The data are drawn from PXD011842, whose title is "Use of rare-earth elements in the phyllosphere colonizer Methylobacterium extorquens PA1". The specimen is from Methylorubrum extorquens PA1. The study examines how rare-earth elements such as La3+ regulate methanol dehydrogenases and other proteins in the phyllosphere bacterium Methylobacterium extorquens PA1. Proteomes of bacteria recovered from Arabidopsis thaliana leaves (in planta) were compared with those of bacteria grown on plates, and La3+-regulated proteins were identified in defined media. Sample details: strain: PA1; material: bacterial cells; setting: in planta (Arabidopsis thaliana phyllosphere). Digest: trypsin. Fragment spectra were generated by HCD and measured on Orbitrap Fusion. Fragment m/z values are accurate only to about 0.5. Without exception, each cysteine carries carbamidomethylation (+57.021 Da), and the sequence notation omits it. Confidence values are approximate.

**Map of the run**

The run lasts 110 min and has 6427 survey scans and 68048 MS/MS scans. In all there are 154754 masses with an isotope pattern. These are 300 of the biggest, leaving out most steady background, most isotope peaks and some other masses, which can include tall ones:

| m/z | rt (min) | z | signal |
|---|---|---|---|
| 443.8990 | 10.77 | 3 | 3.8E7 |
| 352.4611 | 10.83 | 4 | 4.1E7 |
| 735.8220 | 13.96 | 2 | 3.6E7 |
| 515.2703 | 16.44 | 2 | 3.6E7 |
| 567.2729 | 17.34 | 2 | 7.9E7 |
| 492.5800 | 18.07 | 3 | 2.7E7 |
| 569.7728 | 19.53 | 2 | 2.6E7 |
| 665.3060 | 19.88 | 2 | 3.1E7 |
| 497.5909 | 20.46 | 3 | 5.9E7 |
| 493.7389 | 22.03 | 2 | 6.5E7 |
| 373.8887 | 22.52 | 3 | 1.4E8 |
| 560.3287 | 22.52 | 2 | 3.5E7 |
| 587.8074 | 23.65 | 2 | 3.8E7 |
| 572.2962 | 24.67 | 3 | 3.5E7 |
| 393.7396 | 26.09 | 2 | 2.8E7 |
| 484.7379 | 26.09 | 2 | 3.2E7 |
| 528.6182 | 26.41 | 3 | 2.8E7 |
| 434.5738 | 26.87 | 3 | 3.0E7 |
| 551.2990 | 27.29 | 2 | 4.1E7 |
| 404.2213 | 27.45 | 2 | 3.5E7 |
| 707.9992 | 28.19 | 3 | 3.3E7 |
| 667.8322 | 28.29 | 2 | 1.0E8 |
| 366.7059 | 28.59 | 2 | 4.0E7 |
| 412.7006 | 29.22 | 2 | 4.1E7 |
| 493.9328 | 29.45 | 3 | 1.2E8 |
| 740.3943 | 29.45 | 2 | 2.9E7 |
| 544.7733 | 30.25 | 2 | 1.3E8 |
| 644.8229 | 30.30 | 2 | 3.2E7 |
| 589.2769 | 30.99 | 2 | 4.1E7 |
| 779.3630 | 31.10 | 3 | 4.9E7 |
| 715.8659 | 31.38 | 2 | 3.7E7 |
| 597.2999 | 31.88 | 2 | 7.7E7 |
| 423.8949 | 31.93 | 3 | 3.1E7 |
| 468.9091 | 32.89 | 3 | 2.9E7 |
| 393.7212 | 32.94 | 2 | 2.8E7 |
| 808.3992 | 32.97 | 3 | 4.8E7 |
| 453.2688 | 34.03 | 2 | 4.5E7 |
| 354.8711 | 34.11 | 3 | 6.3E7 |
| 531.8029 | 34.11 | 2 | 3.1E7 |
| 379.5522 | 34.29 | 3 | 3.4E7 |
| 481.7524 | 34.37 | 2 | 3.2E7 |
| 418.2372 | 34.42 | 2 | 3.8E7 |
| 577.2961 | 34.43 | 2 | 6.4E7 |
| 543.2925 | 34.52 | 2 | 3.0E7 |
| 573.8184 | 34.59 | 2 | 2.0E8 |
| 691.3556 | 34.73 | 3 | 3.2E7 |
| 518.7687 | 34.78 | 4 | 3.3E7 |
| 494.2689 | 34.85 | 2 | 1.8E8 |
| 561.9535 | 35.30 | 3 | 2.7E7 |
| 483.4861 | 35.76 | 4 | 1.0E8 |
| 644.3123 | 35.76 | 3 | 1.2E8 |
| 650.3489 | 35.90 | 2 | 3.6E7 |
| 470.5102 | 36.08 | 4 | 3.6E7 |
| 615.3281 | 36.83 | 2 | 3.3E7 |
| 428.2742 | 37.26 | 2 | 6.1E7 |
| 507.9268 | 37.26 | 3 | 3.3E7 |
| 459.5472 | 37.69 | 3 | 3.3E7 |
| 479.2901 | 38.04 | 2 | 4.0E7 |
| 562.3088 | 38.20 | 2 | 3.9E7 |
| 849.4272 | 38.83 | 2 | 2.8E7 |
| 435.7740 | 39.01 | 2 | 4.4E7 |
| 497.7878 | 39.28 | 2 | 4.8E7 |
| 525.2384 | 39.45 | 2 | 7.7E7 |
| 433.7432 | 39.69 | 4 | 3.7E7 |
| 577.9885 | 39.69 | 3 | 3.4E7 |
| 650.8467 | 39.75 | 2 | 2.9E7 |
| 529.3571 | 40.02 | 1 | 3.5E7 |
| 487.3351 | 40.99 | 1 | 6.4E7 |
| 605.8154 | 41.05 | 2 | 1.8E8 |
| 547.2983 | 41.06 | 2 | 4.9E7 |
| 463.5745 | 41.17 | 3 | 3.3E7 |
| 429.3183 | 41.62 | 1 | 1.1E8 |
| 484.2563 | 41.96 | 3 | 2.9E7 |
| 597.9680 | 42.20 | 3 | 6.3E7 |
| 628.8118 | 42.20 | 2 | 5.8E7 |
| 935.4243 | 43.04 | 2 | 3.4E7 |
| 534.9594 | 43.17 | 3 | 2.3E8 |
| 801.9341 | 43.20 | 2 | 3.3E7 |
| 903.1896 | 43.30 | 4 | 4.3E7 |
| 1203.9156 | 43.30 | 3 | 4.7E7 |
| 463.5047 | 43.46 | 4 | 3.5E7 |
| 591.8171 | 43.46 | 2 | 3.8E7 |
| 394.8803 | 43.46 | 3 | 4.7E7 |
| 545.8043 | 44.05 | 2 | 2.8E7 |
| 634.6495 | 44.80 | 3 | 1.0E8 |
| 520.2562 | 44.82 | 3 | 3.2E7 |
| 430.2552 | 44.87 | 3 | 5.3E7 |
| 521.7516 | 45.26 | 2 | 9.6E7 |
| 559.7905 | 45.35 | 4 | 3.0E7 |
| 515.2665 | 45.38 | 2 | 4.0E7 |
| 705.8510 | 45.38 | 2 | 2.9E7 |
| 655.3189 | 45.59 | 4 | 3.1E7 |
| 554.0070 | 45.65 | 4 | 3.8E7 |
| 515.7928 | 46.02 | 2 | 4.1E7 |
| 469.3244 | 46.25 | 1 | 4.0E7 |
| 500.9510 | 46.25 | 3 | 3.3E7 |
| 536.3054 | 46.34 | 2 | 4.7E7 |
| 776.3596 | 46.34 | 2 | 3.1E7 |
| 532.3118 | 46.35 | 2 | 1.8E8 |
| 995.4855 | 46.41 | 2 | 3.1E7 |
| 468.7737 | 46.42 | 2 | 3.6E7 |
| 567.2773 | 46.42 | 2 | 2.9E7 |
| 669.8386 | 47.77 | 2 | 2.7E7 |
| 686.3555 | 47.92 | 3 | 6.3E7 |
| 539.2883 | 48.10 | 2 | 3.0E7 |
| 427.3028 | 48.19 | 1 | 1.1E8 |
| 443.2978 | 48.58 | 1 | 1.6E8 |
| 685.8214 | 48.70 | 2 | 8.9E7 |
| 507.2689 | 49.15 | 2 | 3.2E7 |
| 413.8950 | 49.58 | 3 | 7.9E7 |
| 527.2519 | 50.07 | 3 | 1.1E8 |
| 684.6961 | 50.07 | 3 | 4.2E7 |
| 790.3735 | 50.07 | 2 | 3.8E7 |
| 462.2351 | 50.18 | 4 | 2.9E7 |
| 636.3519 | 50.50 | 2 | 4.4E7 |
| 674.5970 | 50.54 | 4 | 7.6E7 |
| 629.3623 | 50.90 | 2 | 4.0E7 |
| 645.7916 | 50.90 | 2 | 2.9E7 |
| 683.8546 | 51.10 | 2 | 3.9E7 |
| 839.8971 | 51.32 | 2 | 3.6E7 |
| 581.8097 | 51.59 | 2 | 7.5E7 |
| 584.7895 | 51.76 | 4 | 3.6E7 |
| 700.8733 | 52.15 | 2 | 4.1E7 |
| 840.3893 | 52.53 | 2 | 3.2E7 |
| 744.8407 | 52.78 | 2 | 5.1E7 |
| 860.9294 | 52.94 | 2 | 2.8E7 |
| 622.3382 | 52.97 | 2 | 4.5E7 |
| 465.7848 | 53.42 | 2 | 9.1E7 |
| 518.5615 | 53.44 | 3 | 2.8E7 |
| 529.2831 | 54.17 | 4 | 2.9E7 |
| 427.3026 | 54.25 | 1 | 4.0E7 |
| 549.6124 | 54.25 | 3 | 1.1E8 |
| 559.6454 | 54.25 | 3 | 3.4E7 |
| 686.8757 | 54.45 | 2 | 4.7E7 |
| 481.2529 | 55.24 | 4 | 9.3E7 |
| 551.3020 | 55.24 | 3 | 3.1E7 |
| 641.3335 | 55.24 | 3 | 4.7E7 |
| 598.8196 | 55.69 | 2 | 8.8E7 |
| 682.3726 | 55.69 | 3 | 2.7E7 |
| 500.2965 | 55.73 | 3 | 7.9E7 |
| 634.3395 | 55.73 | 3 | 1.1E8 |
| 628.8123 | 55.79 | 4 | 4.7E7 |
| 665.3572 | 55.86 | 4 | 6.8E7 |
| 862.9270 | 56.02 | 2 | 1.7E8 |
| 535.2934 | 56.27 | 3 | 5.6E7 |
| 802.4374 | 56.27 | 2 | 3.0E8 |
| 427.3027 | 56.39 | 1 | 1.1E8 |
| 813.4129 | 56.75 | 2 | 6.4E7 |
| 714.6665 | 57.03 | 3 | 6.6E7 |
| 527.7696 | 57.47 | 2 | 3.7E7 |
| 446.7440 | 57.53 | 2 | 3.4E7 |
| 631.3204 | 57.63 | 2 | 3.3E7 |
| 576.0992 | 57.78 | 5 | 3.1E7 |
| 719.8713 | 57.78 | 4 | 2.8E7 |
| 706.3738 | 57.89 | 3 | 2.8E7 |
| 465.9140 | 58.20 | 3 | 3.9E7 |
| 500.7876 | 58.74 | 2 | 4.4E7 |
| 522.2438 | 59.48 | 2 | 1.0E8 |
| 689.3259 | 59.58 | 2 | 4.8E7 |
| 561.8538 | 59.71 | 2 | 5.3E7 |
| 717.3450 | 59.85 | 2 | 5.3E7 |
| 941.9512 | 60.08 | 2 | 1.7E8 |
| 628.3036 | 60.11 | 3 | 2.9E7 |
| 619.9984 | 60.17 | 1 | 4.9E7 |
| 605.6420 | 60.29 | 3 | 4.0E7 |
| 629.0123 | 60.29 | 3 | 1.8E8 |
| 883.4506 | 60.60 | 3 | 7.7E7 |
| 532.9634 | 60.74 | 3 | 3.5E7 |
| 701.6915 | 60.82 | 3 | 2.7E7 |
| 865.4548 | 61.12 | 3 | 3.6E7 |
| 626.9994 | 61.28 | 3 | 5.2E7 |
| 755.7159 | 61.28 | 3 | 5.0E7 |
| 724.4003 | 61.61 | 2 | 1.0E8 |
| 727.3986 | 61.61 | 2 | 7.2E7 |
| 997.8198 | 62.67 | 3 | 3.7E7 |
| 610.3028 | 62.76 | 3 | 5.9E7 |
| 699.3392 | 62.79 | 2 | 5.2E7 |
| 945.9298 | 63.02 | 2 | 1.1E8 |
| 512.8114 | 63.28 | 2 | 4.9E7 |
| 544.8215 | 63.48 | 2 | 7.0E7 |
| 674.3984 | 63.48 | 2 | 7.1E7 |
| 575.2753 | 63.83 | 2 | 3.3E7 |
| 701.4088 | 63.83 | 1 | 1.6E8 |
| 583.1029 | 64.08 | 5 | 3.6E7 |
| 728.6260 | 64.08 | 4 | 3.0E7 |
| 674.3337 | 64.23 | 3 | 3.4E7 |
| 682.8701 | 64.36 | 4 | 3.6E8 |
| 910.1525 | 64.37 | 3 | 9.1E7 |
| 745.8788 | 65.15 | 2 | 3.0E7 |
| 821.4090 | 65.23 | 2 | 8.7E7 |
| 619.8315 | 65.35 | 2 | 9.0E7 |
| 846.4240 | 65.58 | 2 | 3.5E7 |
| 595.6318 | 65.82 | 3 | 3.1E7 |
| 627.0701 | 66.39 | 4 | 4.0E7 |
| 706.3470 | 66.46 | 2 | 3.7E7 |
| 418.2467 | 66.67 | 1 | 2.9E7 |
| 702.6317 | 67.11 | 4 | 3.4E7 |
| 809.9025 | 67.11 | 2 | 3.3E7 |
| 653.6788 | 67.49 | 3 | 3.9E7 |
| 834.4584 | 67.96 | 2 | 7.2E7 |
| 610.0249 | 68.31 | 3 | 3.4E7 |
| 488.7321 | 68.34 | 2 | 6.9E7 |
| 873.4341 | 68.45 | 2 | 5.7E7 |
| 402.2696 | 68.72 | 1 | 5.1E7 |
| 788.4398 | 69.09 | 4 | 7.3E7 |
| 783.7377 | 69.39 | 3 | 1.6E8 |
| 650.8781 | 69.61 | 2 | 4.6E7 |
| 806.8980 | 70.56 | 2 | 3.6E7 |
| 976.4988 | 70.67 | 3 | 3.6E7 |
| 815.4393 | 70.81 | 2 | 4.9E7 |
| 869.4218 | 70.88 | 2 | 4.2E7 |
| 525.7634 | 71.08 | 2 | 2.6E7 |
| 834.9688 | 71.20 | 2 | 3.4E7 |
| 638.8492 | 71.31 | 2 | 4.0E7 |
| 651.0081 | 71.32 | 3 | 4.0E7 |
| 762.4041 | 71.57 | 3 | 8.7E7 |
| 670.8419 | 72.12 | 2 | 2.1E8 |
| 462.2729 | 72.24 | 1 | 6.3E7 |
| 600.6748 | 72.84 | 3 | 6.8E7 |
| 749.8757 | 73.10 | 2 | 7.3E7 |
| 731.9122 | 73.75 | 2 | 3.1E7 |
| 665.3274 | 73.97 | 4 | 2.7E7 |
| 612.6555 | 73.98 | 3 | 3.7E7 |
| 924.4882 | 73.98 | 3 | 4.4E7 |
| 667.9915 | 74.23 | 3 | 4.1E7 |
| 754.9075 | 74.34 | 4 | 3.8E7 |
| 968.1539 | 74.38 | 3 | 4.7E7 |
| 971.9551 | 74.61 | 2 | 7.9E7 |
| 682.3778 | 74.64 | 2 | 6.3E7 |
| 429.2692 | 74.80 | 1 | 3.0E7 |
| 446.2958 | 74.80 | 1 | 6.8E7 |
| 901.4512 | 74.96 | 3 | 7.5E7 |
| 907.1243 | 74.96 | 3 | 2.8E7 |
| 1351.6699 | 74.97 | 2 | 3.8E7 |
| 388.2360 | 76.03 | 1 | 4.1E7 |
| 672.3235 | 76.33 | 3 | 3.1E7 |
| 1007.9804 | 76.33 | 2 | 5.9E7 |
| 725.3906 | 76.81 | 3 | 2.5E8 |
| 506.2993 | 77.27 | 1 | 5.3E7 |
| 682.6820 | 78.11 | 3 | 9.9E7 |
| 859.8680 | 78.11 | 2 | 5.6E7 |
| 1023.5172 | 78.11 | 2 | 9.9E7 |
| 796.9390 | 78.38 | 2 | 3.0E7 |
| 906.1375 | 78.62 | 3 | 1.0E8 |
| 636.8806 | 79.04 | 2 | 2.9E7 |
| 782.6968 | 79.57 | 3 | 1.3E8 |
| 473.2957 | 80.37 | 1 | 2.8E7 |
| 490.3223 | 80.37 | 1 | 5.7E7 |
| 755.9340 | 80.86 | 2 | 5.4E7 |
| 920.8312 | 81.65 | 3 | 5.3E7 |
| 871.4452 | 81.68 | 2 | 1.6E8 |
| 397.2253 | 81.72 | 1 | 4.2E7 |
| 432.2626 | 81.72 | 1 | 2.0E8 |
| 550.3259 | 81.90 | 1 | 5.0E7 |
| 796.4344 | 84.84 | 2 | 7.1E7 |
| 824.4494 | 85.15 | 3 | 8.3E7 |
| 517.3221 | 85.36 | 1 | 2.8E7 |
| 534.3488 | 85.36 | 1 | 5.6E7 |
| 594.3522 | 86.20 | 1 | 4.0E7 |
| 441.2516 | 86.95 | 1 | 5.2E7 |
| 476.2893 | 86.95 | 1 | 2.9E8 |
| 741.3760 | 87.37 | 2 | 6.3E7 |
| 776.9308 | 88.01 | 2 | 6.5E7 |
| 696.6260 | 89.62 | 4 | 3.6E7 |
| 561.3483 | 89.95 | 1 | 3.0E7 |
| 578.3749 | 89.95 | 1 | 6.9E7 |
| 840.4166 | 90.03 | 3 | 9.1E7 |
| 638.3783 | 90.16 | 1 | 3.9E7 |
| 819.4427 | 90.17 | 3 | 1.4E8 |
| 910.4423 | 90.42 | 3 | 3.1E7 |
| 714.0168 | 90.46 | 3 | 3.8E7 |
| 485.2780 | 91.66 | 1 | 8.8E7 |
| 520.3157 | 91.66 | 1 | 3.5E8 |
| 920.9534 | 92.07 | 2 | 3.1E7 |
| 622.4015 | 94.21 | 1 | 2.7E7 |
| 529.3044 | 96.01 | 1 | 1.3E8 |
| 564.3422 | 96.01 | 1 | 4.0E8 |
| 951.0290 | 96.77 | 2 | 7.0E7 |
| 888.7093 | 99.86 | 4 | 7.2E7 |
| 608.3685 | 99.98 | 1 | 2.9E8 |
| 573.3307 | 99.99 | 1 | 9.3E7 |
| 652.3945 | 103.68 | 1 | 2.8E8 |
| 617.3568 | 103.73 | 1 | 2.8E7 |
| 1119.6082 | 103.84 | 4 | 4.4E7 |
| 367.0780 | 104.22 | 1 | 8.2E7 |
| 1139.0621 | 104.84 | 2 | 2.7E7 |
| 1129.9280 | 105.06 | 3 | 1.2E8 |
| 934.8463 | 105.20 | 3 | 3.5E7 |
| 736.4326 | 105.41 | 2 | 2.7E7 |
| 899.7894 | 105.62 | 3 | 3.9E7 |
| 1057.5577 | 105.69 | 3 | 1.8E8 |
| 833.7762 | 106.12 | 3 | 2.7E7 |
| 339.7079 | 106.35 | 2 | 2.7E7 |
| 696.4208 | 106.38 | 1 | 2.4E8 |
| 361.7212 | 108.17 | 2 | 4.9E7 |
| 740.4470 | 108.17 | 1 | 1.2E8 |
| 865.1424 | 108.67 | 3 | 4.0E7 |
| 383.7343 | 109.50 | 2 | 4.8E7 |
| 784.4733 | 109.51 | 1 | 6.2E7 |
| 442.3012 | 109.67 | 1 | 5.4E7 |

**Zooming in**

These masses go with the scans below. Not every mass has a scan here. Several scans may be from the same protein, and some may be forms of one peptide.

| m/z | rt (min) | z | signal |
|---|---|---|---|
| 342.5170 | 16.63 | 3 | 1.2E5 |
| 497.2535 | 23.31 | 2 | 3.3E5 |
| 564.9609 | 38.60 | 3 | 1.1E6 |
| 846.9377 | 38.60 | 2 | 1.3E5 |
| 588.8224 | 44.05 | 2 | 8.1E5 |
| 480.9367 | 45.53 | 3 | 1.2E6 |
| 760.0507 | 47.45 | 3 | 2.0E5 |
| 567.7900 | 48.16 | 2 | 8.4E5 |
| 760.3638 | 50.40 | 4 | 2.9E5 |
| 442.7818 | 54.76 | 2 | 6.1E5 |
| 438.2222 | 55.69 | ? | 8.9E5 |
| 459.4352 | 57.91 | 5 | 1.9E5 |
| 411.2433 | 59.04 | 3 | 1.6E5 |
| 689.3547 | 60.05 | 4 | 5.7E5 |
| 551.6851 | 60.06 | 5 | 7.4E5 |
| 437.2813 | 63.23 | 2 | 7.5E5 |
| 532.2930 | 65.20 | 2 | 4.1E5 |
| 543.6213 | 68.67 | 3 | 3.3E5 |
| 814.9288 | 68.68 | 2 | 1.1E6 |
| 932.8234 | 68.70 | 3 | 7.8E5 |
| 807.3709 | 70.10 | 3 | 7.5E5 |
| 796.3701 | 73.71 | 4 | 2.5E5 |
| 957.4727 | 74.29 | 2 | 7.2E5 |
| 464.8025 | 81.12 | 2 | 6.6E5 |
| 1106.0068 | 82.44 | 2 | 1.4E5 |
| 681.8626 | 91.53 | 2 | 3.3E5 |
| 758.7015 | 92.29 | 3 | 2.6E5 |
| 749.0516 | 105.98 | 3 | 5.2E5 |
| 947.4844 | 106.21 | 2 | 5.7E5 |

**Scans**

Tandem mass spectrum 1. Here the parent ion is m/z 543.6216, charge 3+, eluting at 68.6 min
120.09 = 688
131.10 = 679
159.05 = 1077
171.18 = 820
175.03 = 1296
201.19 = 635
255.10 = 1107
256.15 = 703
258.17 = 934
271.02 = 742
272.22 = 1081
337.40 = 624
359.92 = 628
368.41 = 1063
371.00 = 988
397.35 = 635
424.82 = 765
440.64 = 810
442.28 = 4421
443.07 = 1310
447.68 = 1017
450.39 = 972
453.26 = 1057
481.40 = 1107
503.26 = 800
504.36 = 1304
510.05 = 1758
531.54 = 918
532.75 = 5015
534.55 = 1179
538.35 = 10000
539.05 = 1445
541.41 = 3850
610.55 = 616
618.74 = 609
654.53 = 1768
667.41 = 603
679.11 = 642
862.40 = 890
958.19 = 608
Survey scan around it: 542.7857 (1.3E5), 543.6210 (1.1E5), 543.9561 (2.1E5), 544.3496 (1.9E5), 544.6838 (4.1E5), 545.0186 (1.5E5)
Hits:
  SAVTSGEDDLLVAVPR 0.99
Source protein: 4-alpha-glucanotransferase (KEC54_15260, A0AAX3W919, Methylorubrum extorquens)
Fragment annotation:
a2 131.10
b2 159.05
y1 175.03
y2-NH3 255.10
b3 258.17
y2 272.22
y4 442.28
b6 503.26
y5 541.41
y6 654.53
b9 862.40

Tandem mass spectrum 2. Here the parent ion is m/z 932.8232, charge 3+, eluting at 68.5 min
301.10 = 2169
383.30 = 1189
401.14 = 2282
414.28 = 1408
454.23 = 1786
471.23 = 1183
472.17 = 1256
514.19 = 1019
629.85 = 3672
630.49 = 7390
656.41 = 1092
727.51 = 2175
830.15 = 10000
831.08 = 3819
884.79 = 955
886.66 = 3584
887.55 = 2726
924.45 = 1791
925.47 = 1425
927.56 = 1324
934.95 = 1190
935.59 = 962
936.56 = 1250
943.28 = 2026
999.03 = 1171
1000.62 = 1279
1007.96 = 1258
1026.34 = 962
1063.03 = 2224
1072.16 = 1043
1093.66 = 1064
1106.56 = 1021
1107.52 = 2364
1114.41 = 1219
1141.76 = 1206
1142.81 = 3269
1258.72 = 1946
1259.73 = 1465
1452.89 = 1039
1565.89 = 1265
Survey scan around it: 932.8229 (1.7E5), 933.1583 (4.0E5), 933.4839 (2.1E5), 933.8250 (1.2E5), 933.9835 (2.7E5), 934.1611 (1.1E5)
Hits:
  LSEALAAQQLLPSSEPPEHAPLEAAAR 0.90
Source protein: 4-alpha-glucanotransferase (KEC54_15260, A0AAX3W919, Methylorubrum extorquens)
Fragment annotation:
b4-H2O 383.30
b4 401.14
b5 514.19
y12^2+ 629.85
y6 630.49
b7 656.41
y7 727.51
y16^2+ 830.15
y17^2+ 886.66
y9 935.59
y18^2+ 943.28
y21^2+ 1106.56
y12 1258.72
y12 13C 1259.73

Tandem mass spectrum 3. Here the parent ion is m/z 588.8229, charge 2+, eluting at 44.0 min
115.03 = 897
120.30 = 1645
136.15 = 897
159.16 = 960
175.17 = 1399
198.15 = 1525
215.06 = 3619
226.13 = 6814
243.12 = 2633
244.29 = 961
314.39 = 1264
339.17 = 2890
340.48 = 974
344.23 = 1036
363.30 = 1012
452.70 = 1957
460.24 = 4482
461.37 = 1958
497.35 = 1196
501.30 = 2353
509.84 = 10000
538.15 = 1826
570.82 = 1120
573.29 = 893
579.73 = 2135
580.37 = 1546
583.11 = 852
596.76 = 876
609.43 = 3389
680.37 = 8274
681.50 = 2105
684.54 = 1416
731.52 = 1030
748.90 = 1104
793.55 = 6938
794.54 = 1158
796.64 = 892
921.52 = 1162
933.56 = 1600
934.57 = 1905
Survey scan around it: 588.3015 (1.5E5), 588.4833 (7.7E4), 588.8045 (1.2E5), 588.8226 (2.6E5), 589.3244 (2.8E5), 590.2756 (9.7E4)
Hits:
  ASPQIAASIYR 0.99
Source protein: 4-alpha-glucanotransferase (KEC54_15260, A0AAX3W919, Methylorubrum extorquens)
Fragment annotation:
imm Y 136.15
b2 159.16
y1 175.17
b5 497.35
y9^2+ 509.84
p-H2O^2+ 579.73
y5 609.43
y6 680.37
y6 13C 681.50
y7 793.55
y7 13C 794.54
y8 921.52

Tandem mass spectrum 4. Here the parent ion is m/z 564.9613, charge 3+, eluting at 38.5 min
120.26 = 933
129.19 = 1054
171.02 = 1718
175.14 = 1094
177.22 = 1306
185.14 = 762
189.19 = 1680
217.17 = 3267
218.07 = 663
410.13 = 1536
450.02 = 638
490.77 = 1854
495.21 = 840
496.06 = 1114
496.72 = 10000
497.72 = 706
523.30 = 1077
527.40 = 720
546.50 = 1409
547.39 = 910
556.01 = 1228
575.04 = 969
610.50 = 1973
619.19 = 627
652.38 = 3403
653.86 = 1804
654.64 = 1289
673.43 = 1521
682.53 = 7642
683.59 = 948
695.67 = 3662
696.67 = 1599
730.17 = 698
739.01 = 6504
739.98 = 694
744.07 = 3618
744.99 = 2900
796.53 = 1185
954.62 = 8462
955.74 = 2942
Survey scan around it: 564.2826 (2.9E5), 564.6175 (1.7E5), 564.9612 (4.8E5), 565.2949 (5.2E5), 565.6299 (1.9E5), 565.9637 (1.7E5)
Hits:
  TDLGSAGHPDQQVVLR 0.99
Source protein: 4-alpha-glucanotransferase (KEC54_15260, A0AAX3W919, Methylorubrum extorquens)
Fragment annotation:
y1 175.14
a2 189.19
b2 217.17
b6-H2O 527.40
y9^2+ 546.50
y10^2+ 575.04
y11^2+ 610.50
b13^2+ or y12^2+ 653.86
y13-H2O^2+ 673.43
y13^2+ 682.53
y14-H2O^2+ 730.17
y14^2+ 739.01
y15^2+ 796.53
y8 954.62
y8 13C 955.74

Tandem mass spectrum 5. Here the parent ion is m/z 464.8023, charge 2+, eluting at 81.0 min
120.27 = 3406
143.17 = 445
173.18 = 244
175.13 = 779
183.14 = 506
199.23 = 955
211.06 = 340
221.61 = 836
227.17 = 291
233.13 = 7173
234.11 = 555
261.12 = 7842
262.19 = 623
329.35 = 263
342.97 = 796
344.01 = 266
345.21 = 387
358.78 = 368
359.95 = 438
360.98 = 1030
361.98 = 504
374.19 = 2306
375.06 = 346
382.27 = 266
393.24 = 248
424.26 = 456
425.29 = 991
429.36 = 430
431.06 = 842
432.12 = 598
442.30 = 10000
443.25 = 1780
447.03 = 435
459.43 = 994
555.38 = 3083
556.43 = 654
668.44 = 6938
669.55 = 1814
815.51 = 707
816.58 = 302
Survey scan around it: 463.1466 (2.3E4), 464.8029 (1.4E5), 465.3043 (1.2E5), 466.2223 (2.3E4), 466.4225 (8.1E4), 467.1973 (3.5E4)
Hits:
  LFLIPLGR 0.99
Source protein: 4-alpha-glucanotransferase (KEC54_15260, A0AAX3W919, Methylorubrum extorquens)
Fragment annotation:
imm F 120.27
y1 175.13
y4^2+ 221.61
a2 233.13
b2 261.12
y3 345.21
b3 374.19
b3 13C 375.06
y4-H2O 424.26
y4-NH3 425.29
y4 442.30
y4 13C 443.25
a4 459.43
y5 555.38
y6 668.44
y6 13C 669.55
y7 815.51
y7 13C 816.58

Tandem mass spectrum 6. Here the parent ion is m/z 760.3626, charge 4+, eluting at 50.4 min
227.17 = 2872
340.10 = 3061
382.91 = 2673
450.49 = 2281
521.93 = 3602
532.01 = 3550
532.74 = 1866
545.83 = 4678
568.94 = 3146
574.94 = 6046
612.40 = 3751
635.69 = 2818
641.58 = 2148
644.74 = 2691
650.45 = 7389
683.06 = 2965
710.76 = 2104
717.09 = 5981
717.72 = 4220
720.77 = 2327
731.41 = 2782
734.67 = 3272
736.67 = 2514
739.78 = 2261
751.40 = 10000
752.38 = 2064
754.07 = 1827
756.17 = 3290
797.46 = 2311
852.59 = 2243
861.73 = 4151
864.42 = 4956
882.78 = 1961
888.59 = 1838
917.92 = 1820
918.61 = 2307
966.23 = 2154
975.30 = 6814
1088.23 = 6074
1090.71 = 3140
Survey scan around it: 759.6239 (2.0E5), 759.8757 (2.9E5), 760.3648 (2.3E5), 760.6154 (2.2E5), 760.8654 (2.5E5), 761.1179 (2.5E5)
Hits:
  ARPGSTHGYDIVDHSQINPEIGGEEGFR 0.90
Source protein: 4-alpha-glucanotransferase (KEC54_15260, A0AAX3W919, Methylorubrum extorquens)
Fragment annotation:
b8^2+ 382.91
b10^2+ 521.93
b15^3+ 532.01
y10^2+ 545.83
b16^3+ 574.94
b17^3+ 612.40
b18^3+ 650.45
b19^3+ 683.06
y7 751.40
y7 13C 752.38
b14^2+ 754.07
p-H2O^4+ 756.17
b15^2+ 797.46
b16-H2O^2+ 852.59
b16^2+ 861.73
y8 864.42
b17^2+ 917.92
b18-H2O^2+ 966.23
b18^2+ 975.30
b20^2+ 1088.23
y10 1090.71

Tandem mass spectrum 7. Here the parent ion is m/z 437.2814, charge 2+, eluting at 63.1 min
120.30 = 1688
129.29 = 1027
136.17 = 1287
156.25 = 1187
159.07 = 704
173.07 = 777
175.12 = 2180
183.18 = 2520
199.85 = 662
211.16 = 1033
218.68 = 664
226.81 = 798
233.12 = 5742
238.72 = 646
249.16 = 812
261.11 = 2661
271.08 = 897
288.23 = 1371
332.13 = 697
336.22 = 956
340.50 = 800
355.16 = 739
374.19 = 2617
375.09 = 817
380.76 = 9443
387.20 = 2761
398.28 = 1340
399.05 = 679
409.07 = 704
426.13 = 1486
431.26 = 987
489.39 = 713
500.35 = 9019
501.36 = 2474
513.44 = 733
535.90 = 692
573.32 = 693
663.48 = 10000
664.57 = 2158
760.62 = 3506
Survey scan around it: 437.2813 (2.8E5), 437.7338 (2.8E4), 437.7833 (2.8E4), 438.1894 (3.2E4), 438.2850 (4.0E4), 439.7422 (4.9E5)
Hits:
  LPYLVLR 0.99
Source protein: 4-alpha-glucanotransferase (KEC54_15260, A0AAX3W919, Methylorubrum extorquens)
Fragment annotation:
imm Y 136.17
y1 175.12
a2 183.18
b2 211.16
y2 288.23
y5^2+ 332.13
b3 374.19
b3 13C 375.09
y6^2+ 380.76
y3 387.20
y4 500.35
y4 13C 501.36
y5 663.48
y5 13C 664.57
y6 760.62

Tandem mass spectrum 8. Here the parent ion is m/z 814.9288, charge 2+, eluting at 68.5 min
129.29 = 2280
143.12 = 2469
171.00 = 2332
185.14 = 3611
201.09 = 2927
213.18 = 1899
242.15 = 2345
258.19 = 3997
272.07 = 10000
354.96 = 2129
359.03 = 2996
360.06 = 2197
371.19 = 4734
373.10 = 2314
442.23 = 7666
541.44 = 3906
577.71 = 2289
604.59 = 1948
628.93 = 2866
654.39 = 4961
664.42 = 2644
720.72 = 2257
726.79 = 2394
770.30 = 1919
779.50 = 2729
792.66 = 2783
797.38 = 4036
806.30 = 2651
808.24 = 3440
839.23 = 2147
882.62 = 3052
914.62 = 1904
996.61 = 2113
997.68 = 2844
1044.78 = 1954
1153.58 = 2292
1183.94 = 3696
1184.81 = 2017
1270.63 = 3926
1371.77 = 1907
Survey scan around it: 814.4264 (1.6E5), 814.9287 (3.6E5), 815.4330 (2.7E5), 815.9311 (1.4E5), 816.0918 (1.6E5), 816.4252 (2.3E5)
The same neutral mass as scan 1, in a different charge state and at about the same time. The peaks in common include that scan's b3, y2, y4, y5 and y6.
Hits:
  SAVTSGEDDLLVAVPR 0.99
Source protein: 4-alpha-glucanotransferase (KEC54_15260, A0AAX3W919, Methylorubrum extorquens)
Fragment annotation:
b3 258.19
y2 272.07
b4 359.03
y3 371.19
y4 442.23
y5 541.44
y6 654.39
y8 882.62
y9 997.68
y11 1183.94
y11 13C 1184.81
y12 1270.63
y13 1371.77

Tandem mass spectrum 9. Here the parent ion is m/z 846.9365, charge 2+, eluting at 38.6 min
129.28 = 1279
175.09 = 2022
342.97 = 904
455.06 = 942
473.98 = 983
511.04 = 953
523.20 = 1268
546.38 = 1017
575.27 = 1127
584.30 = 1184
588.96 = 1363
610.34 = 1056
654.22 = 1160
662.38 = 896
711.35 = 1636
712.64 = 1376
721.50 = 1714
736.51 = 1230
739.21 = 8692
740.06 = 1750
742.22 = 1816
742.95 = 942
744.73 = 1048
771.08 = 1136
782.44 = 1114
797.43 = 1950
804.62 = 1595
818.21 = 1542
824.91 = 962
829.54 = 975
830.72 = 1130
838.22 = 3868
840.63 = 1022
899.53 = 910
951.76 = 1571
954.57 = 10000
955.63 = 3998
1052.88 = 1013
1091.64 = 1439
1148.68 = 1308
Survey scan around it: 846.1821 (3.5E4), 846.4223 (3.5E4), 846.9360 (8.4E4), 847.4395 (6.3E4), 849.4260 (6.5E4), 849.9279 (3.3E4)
The same neutral mass as scan 4, at another charge and at about the same time. The peaks in common include that scan's y1, y8, y9^2+ and y11^2+.
Hits:
  TDLGSAGHPDQQVVLR 0.90
Source protein: 4-alpha-glucanotransferase (KEC54_15260, A0AAX3W919, Methylorubrum extorquens)
Fragment annotation:
y1 175.09
y9^2+ 546.38
b7-H2O 584.30
y11^2+ 610.34
y12^2+ or b13^2+ 654.22
a8 711.35
b8-H2O 721.50
y14^2+ or b8 739.21
p-H2O^2+ 838.22
y8 954.57
y8 13C 955.63
y9 1091.64
y10 1148.68

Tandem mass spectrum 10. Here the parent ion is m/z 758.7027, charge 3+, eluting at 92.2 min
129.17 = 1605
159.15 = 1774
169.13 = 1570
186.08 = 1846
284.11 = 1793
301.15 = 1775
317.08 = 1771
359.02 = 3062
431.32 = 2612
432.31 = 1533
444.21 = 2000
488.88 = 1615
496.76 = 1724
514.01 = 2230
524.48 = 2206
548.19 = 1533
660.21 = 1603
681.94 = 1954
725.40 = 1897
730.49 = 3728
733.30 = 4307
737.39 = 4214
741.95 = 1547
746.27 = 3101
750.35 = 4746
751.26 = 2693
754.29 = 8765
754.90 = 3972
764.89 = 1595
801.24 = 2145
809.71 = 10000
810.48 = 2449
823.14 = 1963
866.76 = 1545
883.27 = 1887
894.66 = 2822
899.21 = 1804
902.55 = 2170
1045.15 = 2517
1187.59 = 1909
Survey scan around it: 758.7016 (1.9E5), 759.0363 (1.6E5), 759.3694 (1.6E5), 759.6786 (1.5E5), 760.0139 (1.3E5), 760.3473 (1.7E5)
Hits:
  GQDWGLPAFDPLEMERDGLK 0.99
Source protein: 4-alpha-glucanotransferase (KEC54_15260, A0AAX3W919, Methylorubrum extorquens)
Fragment annotation:
y1-H2O 129.17
imm W 159.15
b2-NH3 169.13
b2 186.08
b3-NH3 284.11
b3 301.15
y3 317.08
y12^2+ 725.40
b7-NH3 737.39
b7 754.29
y14^2+ 809.71
y16^2+ 894.66
y18^2+ 1045.15
y10 1187.59

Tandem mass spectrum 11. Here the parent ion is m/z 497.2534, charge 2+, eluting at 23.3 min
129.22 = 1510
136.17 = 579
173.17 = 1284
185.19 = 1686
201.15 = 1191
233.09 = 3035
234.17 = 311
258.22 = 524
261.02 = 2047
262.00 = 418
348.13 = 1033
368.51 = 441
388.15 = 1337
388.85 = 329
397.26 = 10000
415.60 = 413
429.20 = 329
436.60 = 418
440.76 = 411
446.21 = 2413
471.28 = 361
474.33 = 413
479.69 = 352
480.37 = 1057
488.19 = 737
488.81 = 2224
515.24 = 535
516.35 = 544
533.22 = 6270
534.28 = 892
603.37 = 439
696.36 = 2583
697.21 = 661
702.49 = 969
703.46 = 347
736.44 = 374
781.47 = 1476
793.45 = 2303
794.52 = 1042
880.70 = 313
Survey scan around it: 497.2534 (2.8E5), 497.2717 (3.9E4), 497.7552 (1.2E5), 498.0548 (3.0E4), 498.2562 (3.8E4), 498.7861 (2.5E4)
Hits:
  ISPYSPSSR 0.99
Source protein: 4-alpha-glucanotransferase (KEC54_15260, A0AAX3W919, Methylorubrum extorquens)
Fragment annotation:
imm Y 136.17
a2 173.17
b2 201.15
y5-H2O^2+ 258.22
y7^2+ 397.26
y4-NH3 429.20
y8^2+ 440.76
y4 446.21
p-H2O^2+ 488.19
y5-H2O 515.24
y5-NH3 516.35
y5 533.22
y5 13C 534.28
y6 696.36
y6 13C 697.21
y7 793.45
y7 13C 794.52

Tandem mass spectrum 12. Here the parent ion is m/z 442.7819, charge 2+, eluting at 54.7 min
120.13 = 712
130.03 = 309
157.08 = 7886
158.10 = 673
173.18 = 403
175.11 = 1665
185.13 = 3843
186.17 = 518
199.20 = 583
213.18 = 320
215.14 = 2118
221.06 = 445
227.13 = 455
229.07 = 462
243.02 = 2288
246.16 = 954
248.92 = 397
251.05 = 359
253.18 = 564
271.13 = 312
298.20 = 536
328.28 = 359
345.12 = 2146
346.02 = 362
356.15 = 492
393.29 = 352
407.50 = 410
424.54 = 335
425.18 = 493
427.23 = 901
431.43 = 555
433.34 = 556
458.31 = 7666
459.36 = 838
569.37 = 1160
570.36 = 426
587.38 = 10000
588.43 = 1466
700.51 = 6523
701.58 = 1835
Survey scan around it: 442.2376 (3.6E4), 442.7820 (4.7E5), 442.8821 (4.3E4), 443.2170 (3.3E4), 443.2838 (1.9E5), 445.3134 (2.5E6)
Hits:
  ALIEIVAR 0.99
Source protein: 4-alpha-glucanotransferase (KEC54_15260, A0AAX3W919, Methylorubrum extorquens)
Fragment annotation:
a2 or y1-H2O 157.08
y1 175.11
b2 185.13
y2-NH3 229.07
y2 246.16
b3 298.20
y3-NH3 328.28
y3 345.12
b4 427.23
y4 458.31
y4 13C 459.36
y5-H2O 569.37
y5 587.38
y5 13C 588.43
y6 700.51
y6 13C 701.58

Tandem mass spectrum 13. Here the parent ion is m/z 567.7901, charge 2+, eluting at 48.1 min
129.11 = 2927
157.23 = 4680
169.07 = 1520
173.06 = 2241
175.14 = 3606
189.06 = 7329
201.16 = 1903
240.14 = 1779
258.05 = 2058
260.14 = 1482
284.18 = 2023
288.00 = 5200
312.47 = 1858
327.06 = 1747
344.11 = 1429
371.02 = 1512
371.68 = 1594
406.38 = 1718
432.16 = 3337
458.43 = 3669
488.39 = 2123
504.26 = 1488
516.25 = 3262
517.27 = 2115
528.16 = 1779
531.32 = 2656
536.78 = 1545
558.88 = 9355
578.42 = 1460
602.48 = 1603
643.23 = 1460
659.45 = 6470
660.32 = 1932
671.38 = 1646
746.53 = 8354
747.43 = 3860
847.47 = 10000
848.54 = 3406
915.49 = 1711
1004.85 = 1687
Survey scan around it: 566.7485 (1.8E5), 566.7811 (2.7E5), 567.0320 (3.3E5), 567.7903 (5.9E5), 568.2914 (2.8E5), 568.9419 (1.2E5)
Hits:
  MGVTSGAVAWR 0.99
Source protein: 4-alpha-glucanotransferase (KEC54_15260, A0AAX3W919, Methylorubrum extorquens)
Fragment annotation:
y1 175.14
b2 189.06
a3 260.14
y2-NH3 344.11
y3 432.16
y4 531.32
p-H2O^2+ 558.88
y5 602.48
y6 659.45
y6 13C 660.32
y7 746.53
y7 13C 747.43
y8 847.47
y8 13C 848.54

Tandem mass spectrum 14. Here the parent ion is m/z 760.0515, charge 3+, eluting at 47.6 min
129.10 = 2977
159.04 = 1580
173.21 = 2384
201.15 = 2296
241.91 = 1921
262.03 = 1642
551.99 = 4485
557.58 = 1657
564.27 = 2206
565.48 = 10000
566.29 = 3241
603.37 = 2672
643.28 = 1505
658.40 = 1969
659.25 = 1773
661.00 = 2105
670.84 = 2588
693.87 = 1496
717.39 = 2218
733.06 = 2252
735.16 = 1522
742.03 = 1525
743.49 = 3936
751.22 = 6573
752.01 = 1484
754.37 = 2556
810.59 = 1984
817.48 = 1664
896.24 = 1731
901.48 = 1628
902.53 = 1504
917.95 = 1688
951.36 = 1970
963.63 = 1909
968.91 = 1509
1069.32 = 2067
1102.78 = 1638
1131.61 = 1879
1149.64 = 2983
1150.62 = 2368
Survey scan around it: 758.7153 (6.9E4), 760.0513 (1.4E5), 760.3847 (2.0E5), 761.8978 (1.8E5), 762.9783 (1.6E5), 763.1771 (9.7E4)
Hits:
  AARPAFYADADYRPLPAEGAR 0.60
Source protein: 4-alpha-glucanotransferase (KEC54_15260, A0AAX3W919, Methylorubrum extorquens), if the peptide is right
Fragment annotation:
y10^2+ 565.48
y12^2+ 658.40
y18^3+ 661.00
b13^2+ 735.16
y14^2+ 751.22
p-H2O^3+ 754.37
y8 810.59
b9 963.63
b11-H2O 1131.61
b11 1149.64
b11 13C 1150.62

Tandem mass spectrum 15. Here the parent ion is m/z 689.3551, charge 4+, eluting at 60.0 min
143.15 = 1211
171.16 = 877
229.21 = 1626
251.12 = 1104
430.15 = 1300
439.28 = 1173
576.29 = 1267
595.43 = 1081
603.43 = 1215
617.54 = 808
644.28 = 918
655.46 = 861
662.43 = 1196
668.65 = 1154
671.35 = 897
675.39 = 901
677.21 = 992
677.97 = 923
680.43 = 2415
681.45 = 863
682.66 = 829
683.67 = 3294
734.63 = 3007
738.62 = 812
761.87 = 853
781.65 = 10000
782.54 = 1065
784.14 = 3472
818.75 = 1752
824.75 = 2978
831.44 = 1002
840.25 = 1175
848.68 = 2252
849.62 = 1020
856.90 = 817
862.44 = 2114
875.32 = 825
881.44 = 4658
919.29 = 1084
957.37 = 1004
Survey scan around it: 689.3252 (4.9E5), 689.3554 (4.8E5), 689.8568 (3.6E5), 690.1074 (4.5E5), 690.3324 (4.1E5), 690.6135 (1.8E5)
Hits:
  LGLEPDRFFIVSAHREENVDSPAR 0.90
Source protein: UDP-N-acetylglucosamine 2-epimerase (TK0001_1609, A0A2N9ALI2, Methylorubrum extorquens)
Fragment annotation:
a2 143.15
b2 171.16
y2-NH3 229.21
y4 430.15
y6 644.28
y11^2+ 655.46
y13^2+ 734.63
y20^3+ or b7 781.65
y14^2+ 784.14
y21^3+ 824.75
y22^3+ 862.44
y23^3+ 881.44

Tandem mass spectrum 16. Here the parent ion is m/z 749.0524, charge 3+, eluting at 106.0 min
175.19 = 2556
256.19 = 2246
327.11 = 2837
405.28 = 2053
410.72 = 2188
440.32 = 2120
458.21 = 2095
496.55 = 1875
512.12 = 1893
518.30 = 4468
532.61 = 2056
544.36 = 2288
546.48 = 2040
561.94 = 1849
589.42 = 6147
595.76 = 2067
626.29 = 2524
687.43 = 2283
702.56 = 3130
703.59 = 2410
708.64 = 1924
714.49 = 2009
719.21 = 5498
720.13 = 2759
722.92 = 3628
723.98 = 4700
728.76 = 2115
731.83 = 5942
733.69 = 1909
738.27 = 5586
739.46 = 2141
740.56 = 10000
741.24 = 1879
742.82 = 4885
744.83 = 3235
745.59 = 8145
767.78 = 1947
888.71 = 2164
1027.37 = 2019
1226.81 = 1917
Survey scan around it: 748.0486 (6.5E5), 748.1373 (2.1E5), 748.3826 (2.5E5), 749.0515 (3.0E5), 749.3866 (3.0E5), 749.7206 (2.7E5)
Hits:
  ALAALGEIGDDMSAEVLAITER 0.99
Source protein: 4-alpha-glucanotransferase (KEC54_15260, A0AAX3W919, Methylorubrum extorquens)
Fragment annotation:
y1 175.19
b3 256.19
b4 327.11
y3 405.28
b5 440.32
y4 518.30
y5 589.42
b7 626.29
y6 702.56
b15^2+ 722.92

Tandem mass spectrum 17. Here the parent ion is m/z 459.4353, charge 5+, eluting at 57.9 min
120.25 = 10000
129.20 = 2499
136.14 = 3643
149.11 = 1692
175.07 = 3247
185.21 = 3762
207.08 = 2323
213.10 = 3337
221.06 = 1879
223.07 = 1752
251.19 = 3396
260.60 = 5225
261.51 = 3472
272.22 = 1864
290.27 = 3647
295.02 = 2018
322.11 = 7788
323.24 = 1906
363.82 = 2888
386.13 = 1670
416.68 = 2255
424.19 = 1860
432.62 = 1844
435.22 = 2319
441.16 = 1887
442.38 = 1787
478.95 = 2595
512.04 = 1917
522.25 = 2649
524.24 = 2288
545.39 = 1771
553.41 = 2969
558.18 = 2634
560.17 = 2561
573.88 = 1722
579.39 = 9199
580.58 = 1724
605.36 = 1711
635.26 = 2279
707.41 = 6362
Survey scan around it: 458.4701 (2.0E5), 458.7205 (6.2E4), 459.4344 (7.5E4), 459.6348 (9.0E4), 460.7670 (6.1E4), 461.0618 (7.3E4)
Hits:
  ALHLLN[Deamidated]GNRDYPDSFGPLHR 0.85
  ALHLLNGN[Deamidated]RDYPDSFGPLHR 0.15
Same sequence; the site is what is uncertain.
Source protein: 4-alpha-glucanotransferase (KEC54_15260, A0AAX3W919, Methylorubrum extorquens)
Fragment annotation (best match):
imm Y 136.14
y1 175.07
b2 185.21
y3^2+ 213.10
y5^2+ 290.27
b3 322.11
b4 435.22
y4 522.25
b10^2+ 553.41
y5 579.39
y5 13C 580.58
b11^2+ or a6 635.26

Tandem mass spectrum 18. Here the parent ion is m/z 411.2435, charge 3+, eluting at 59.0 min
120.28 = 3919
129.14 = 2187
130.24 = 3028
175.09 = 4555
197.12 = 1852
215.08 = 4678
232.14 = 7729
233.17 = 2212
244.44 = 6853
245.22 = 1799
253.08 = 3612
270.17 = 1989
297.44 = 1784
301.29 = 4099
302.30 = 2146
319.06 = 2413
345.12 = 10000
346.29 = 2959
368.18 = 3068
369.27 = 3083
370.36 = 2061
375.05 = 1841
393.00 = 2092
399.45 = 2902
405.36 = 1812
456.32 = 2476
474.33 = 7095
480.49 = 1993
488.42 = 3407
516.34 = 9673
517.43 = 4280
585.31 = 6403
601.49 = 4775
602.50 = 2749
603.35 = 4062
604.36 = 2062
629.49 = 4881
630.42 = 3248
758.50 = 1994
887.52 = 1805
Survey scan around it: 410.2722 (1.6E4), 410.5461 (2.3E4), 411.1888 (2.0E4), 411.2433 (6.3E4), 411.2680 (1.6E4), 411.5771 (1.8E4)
Hits:
  LRVFLEELGR 0.99
Source protein: UDP-N-acetylglucosamine 2-epimerase (TK0001_1609, A0A2N9ALI2, Methylorubrum extorquens)
Fragment annotation:
imm F 120.28
y1 175.09
y2 232.14
b2 270.17
y3 345.12
b3 369.27
p-H2O^3+ 405.36
y4-H2O 456.32
y4 474.33
b4 516.34
b4 13C 517.43
y5 603.35
y5 13C 604.36
b5 629.49
b6 758.50
b7 887.52

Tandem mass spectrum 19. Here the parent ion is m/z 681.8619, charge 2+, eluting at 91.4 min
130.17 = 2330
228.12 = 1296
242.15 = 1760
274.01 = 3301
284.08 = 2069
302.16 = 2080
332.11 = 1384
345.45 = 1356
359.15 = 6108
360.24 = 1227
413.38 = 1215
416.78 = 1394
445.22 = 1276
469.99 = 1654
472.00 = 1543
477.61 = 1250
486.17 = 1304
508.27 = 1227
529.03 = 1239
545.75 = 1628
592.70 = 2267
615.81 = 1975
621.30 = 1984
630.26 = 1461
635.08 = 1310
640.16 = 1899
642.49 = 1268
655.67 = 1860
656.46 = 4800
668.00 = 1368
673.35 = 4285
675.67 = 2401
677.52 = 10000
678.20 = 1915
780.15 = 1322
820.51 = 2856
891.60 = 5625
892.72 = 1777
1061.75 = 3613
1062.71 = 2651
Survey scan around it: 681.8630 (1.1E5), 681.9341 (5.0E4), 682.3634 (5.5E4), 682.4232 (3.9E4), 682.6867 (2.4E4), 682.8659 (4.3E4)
Hits:
  DWGLAAQLYGLR 0.99
Source protein: 4-alpha-glucanotransferase (KEC54_15260, A0AAX3W919, Methylorubrum extorquens)
Fragment annotation:
a2 274.01
b2-H2O 284.08
b2 302.16
y3 345.45
b3 359.15
b3 13C 360.24
y4 508.27
y5 621.30
p-H2O^2+ 673.35
y7 820.51
y8 891.60
y8 13C 892.72
y10 1061.75
y10 13C 1062.71

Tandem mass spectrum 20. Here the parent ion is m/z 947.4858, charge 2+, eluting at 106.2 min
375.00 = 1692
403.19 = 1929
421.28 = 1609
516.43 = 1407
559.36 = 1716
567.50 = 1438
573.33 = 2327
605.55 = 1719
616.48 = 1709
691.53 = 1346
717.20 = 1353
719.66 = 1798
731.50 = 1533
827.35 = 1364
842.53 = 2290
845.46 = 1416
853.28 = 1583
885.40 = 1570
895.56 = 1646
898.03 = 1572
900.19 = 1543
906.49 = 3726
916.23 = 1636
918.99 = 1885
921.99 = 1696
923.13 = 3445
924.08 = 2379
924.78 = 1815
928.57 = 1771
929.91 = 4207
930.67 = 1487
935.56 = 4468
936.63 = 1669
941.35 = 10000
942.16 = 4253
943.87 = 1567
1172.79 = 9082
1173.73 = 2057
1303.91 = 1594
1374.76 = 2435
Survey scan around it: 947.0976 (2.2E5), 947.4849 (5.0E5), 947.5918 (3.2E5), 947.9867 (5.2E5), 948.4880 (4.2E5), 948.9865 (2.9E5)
Hits:
  EGAYVAMPFEPMLAVLR 0.90
Source protein: 4-alpha-glucanotransferase (KEC54_15260, A0AAX3W919, Methylorubrum extorquens)
Fragment annotation:
b4-H2O 403.19
b4 421.28
b6-H2O 573.33
y8 928.57
y10 1172.79
y10 13C 1173.73
y11 1303.91
y12 1374.76

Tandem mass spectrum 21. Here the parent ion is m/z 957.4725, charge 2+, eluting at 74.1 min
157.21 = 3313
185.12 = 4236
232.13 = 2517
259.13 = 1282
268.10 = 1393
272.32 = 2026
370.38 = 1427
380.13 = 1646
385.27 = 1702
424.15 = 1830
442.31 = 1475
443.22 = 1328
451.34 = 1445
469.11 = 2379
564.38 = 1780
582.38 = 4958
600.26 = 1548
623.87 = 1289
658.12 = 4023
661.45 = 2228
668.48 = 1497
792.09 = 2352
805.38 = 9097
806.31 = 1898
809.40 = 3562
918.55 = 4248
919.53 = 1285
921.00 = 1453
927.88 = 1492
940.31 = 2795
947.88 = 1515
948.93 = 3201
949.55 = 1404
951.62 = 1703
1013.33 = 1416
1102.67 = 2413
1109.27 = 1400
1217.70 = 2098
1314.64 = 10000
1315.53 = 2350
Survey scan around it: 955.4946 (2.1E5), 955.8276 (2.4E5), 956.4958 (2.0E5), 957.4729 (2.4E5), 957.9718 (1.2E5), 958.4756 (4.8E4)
Hits:
  ALEAGGTPDALIGSWQDGR 0.99
Source protein: 4-alpha-glucanotransferase (KEC54_15260, A0AAX3W919, Methylorubrum extorquens)
Fragment annotation:
a2 157.21
b2 185.12
y2 232.13
b4 385.27
b5-H2O 424.15
b5 442.31
b7-H2O 582.38
b7 600.26
y12^2+ 658.12
y5 661.45
y16-H2O^2+ 792.09
y7 805.38
y7 13C 806.31
y8 918.55
y8 13C 919.53
p-H2O^2+ 948.93
y10 1102.67
y11 1217.70
y12 1314.64
y12 13C 1315.53

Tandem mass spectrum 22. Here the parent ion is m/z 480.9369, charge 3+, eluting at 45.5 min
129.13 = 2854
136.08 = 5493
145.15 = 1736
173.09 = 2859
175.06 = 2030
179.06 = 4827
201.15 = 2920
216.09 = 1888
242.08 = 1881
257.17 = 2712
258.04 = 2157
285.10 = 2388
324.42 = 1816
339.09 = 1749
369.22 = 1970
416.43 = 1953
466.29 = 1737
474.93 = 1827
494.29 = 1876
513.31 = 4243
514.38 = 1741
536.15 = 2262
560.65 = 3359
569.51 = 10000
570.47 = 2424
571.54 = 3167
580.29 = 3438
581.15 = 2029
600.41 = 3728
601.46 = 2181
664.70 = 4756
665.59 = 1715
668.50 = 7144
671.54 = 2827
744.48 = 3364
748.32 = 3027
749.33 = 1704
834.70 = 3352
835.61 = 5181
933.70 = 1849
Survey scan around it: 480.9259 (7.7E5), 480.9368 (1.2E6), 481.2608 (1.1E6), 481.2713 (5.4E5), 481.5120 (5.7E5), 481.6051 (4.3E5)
Hits:
  LGISHVYASPLQR 0.99
Source protein: 4-alpha-glucanotransferase (KEC54_15260, A0AAX3W919, Methylorubrum extorquens)
Fragment annotation:
imm Y 136.08
y1 175.06
y4^2+ 257.17
y3 416.43
y4 or b10^2+ 513.31
y9^2+ 536.15
y5 600.41
y12^2+ 664.70
y6 671.54
y7 834.70
y8 933.70

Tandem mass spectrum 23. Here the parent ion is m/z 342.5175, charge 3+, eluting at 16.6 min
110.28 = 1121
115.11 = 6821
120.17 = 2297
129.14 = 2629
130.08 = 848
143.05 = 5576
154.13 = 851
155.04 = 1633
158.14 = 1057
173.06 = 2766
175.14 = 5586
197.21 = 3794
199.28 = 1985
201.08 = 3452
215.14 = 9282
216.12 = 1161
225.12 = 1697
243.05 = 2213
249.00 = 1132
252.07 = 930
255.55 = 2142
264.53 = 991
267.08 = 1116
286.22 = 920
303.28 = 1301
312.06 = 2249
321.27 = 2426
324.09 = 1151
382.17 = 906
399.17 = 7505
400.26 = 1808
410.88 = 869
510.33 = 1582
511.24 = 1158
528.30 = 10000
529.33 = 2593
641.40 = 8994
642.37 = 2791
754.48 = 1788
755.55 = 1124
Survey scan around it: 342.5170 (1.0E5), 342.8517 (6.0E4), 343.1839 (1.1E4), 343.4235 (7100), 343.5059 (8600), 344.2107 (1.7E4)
Hits:
  AAEILESHR 0.99
Source protein: 4-alpha-glucanotransferase (KEC54_15260, A0AAX3W919, Methylorubrum extorquens)
Fragment annotation:
a2 115.11
b2 143.05
y1-NH3 158.14
y1 175.14
y4^2+ 264.53
y5^2+ 321.27
y3-NH3 382.17
y3 399.17
y3 13C 400.26
y4 528.30
y4 13C 529.33
y5 641.40
y5 13C 642.37
y6 754.48
y6 13C 755.55

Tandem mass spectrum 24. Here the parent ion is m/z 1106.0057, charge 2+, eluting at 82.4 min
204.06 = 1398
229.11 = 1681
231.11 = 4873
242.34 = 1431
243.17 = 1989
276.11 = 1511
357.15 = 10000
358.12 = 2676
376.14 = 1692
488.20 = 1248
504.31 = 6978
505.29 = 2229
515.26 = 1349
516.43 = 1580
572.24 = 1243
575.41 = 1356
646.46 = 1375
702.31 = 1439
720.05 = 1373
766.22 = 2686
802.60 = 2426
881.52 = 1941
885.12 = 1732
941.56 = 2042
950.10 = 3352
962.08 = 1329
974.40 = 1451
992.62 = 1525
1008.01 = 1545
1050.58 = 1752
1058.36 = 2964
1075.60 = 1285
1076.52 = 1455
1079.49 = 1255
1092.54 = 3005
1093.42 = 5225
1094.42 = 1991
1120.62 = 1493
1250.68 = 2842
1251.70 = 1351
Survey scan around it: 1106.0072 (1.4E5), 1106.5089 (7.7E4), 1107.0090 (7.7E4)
Hits:
  DIQFVEAGTGTPDSFMRQPD 0.90
Source protein: Cupin domain-containing protein (KEC54_03170, A0AAX3WGC6, Methylorubrum extorquens)
Fragment annotation:
b2 229.11
y2 231.11
b3 357.15
b3 13C 358.12
b4 504.31
b4 13C 505.29
y4 515.26
a5 575.41
y5 646.46
y9 1092.54
y11 1250.68
y11 13C 1251.70

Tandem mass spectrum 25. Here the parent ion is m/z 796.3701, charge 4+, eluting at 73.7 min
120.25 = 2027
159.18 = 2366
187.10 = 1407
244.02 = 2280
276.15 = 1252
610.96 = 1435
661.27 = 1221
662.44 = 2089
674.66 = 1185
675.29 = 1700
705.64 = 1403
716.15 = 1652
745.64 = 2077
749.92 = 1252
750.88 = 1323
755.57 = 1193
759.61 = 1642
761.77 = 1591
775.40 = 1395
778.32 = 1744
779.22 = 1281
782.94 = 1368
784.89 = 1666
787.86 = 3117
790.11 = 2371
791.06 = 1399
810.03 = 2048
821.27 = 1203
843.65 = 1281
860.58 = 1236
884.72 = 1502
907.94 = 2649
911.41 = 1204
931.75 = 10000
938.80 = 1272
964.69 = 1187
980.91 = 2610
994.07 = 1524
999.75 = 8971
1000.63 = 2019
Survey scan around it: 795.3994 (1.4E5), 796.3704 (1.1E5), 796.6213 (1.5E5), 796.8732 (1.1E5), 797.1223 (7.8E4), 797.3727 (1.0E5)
Hits:
  DAGFAAFREEGGENLTSHATFDALSEHFR 0.90
Source protein: 4-alpha-glucanotransferase (KEC54_15260, A0AAX3W919, Methylorubrum extorquens)
Fragment annotation:
imm F 120.25
a2 159.18
b2 187.10
b3 244.02
y5 675.29
y13^2+ 759.61
b15^2+ 782.94
y14^2+ 810.03
y24^3+ 907.94
y25^3+ 931.75
b19^2+ 980.91
y27^3+ 999.75

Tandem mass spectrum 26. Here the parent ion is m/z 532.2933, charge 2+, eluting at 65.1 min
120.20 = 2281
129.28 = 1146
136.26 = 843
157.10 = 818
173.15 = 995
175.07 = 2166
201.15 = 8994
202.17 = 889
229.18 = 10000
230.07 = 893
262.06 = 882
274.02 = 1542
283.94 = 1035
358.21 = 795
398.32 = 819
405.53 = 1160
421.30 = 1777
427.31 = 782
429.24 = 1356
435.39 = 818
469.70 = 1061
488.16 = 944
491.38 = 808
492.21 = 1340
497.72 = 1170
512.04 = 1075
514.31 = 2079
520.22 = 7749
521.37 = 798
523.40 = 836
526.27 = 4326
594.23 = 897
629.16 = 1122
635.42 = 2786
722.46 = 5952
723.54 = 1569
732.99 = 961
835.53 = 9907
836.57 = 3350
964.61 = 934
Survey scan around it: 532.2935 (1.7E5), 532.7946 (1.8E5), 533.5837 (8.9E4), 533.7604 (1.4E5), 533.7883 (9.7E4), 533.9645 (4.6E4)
Hits:
  VELSDVFVR 0.99
Source protein: 4-alpha-glucanotransferase (KEC54_15260, A0AAX3W919, Methylorubrum extorquens)
Fragment annotation:
imm F 120.20
y1-H2O 157.10
y1 175.07
a2 201.15
b2 229.18
y3 421.30
b4 429.24
y4 520.22
y4 13C 521.37
p-H2O^2+ 523.40
b5-H2O 526.27
y5 635.42
y6 722.46
y6 13C 723.54
y7 835.53
y7 13C 836.57
y8 964.61

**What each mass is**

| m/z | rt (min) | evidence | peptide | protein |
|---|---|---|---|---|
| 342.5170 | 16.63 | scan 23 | AAEILESHR | 4-alpha-glucanotransferase (A0AAX3W919) |
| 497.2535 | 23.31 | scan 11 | ISPYSPSSR | 4-alpha-glucanotransferase (A0AAX3W919) |
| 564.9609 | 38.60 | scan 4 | TDLGSAGHPDQQVVLR | 4-alpha-glucanotransferase (A0AAX3W919) |
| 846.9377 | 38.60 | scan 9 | TDLGSAGHPDQQVVLR | 4-alpha-glucanotransferase (A0AAX3W919) |
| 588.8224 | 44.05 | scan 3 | ASPQIAASIYR | 4-alpha-glucanotransferase (A0AAX3W919) |
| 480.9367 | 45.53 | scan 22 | LGISHVYASPLQR | 4-alpha-glucanotransferase (A0AAX3W919) |
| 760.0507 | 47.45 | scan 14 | AARPAFYADADYRPLPAEGAR (uncertain) | 4-alpha-glucanotransferase (A0AAX3W919), if the peptide is right |
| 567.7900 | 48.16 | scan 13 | MGVTSGAVAWR | 4-alpha-glucanotransferase (A0AAX3W919) |
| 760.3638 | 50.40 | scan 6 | ARPGSTHGYDIVDHSQINPEIGGEEGFR | 4-alpha-glucanotransferase (A0AAX3W919) |
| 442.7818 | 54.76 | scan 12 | ALIEIVAR | 4-alpha-glucanotransferase (A0AAX3W919) |
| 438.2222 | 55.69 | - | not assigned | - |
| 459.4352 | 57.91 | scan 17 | ALHLLN[Deamidated]GNRDYPDSFGPLHR (site uncertain) | 4-alpha-glucanotransferase (A0AAX3W919) |
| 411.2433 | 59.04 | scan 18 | LRVFLEELGR | UDP-N-acetylglucosamine 2-epimerase (A0A2N9ALI2) |
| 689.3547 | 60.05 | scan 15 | LGLEPDRFFIVSAHREENVDSPAR | UDP-N-acetylglucosamine 2-epimerase (A0A2N9ALI2) |
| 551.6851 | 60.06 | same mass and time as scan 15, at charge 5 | LGLEPDRFFIVSAHREENVDSPAR | UDP-N-acetylglucosamine 2-epimerase (A0A2N9ALI2) |
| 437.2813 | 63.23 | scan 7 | LPYLVLR | 4-alpha-glucanotransferase (A0AAX3W919) |
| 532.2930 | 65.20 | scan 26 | VELSDVFVR | 4-alpha-glucanotransferase (A0AAX3W919) |
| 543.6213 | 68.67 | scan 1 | SAVTSGEDDLLVAVPR | 4-alpha-glucanotransferase (A0AAX3W919) |
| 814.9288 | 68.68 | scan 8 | SAVTSGEDDLLVAVPR | 4-alpha-glucanotransferase (A0AAX3W919) |
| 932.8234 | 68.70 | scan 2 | LSEALAAQQLLPSSEPPEHAPLEAAAR | 4-alpha-glucanotransferase (A0AAX3W919) |
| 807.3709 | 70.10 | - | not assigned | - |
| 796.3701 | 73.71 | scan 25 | DAGFAAFREEGGENLTSHATFDALSEHFR | 4-alpha-glucanotransferase (A0AAX3W919) |
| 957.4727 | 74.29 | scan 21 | ALEAGGTPDALIGSWQDGR | 4-alpha-glucanotransferase (A0AAX3W919) |
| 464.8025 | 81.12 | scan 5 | LFLIPLGR | 4-alpha-glucanotransferase (A0AAX3W919) |
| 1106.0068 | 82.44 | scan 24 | DIQFVEAGTGTPDSFMRQPD | Cupin domain-containing protein (A0AAX3WGC6) |
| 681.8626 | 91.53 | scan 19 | DWGLAAQLYGLR | 4-alpha-glucanotransferase (A0AAX3W919) |
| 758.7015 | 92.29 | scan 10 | GQDWGLPAFDPLEMERDGLK | 4-alpha-glucanotransferase (A0AAX3W919) |
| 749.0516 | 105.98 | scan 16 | ALAALGEIGDDMSAEVLAITER | 4-alpha-glucanotransferase (A0AAX3W919) |
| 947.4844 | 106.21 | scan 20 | EGAYVAMPFEPMLAVLR | 4-alpha-glucanotransferase (A0AAX3W919) |

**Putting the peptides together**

- Scans 1, 2, 3, 4, 5, 6, 7, 8, 9, 10, 11, 12, 13, 16, 17, 19, 20, 21, 22, 23, 25 and 26: 20 peptides of 4-alpha-glucanotransferase (KEC54_15260, A0AAX3W919, Methylorubrum extorquens). These scans cover residues 92-102, 171-182, 226-234, 255-263, 302-330, 432-451, 478-485, 489-505, 611-637, 744-784, 897-918, 951-981, 1016-1024, 1173-1180, 1235-1250, 1506-1524, 1568-1583 and 1637-1643 of its 1646 residues. Scan 14 may belong here too.
- Scans 15 and 18: 2 peptides of UDP-N-acetylglucosamine 2-epimerase (TK0001_1609, A0A2N9ALI2, Methylorubrum extorquens). These scans cover residues 190-223 of its 378 residues.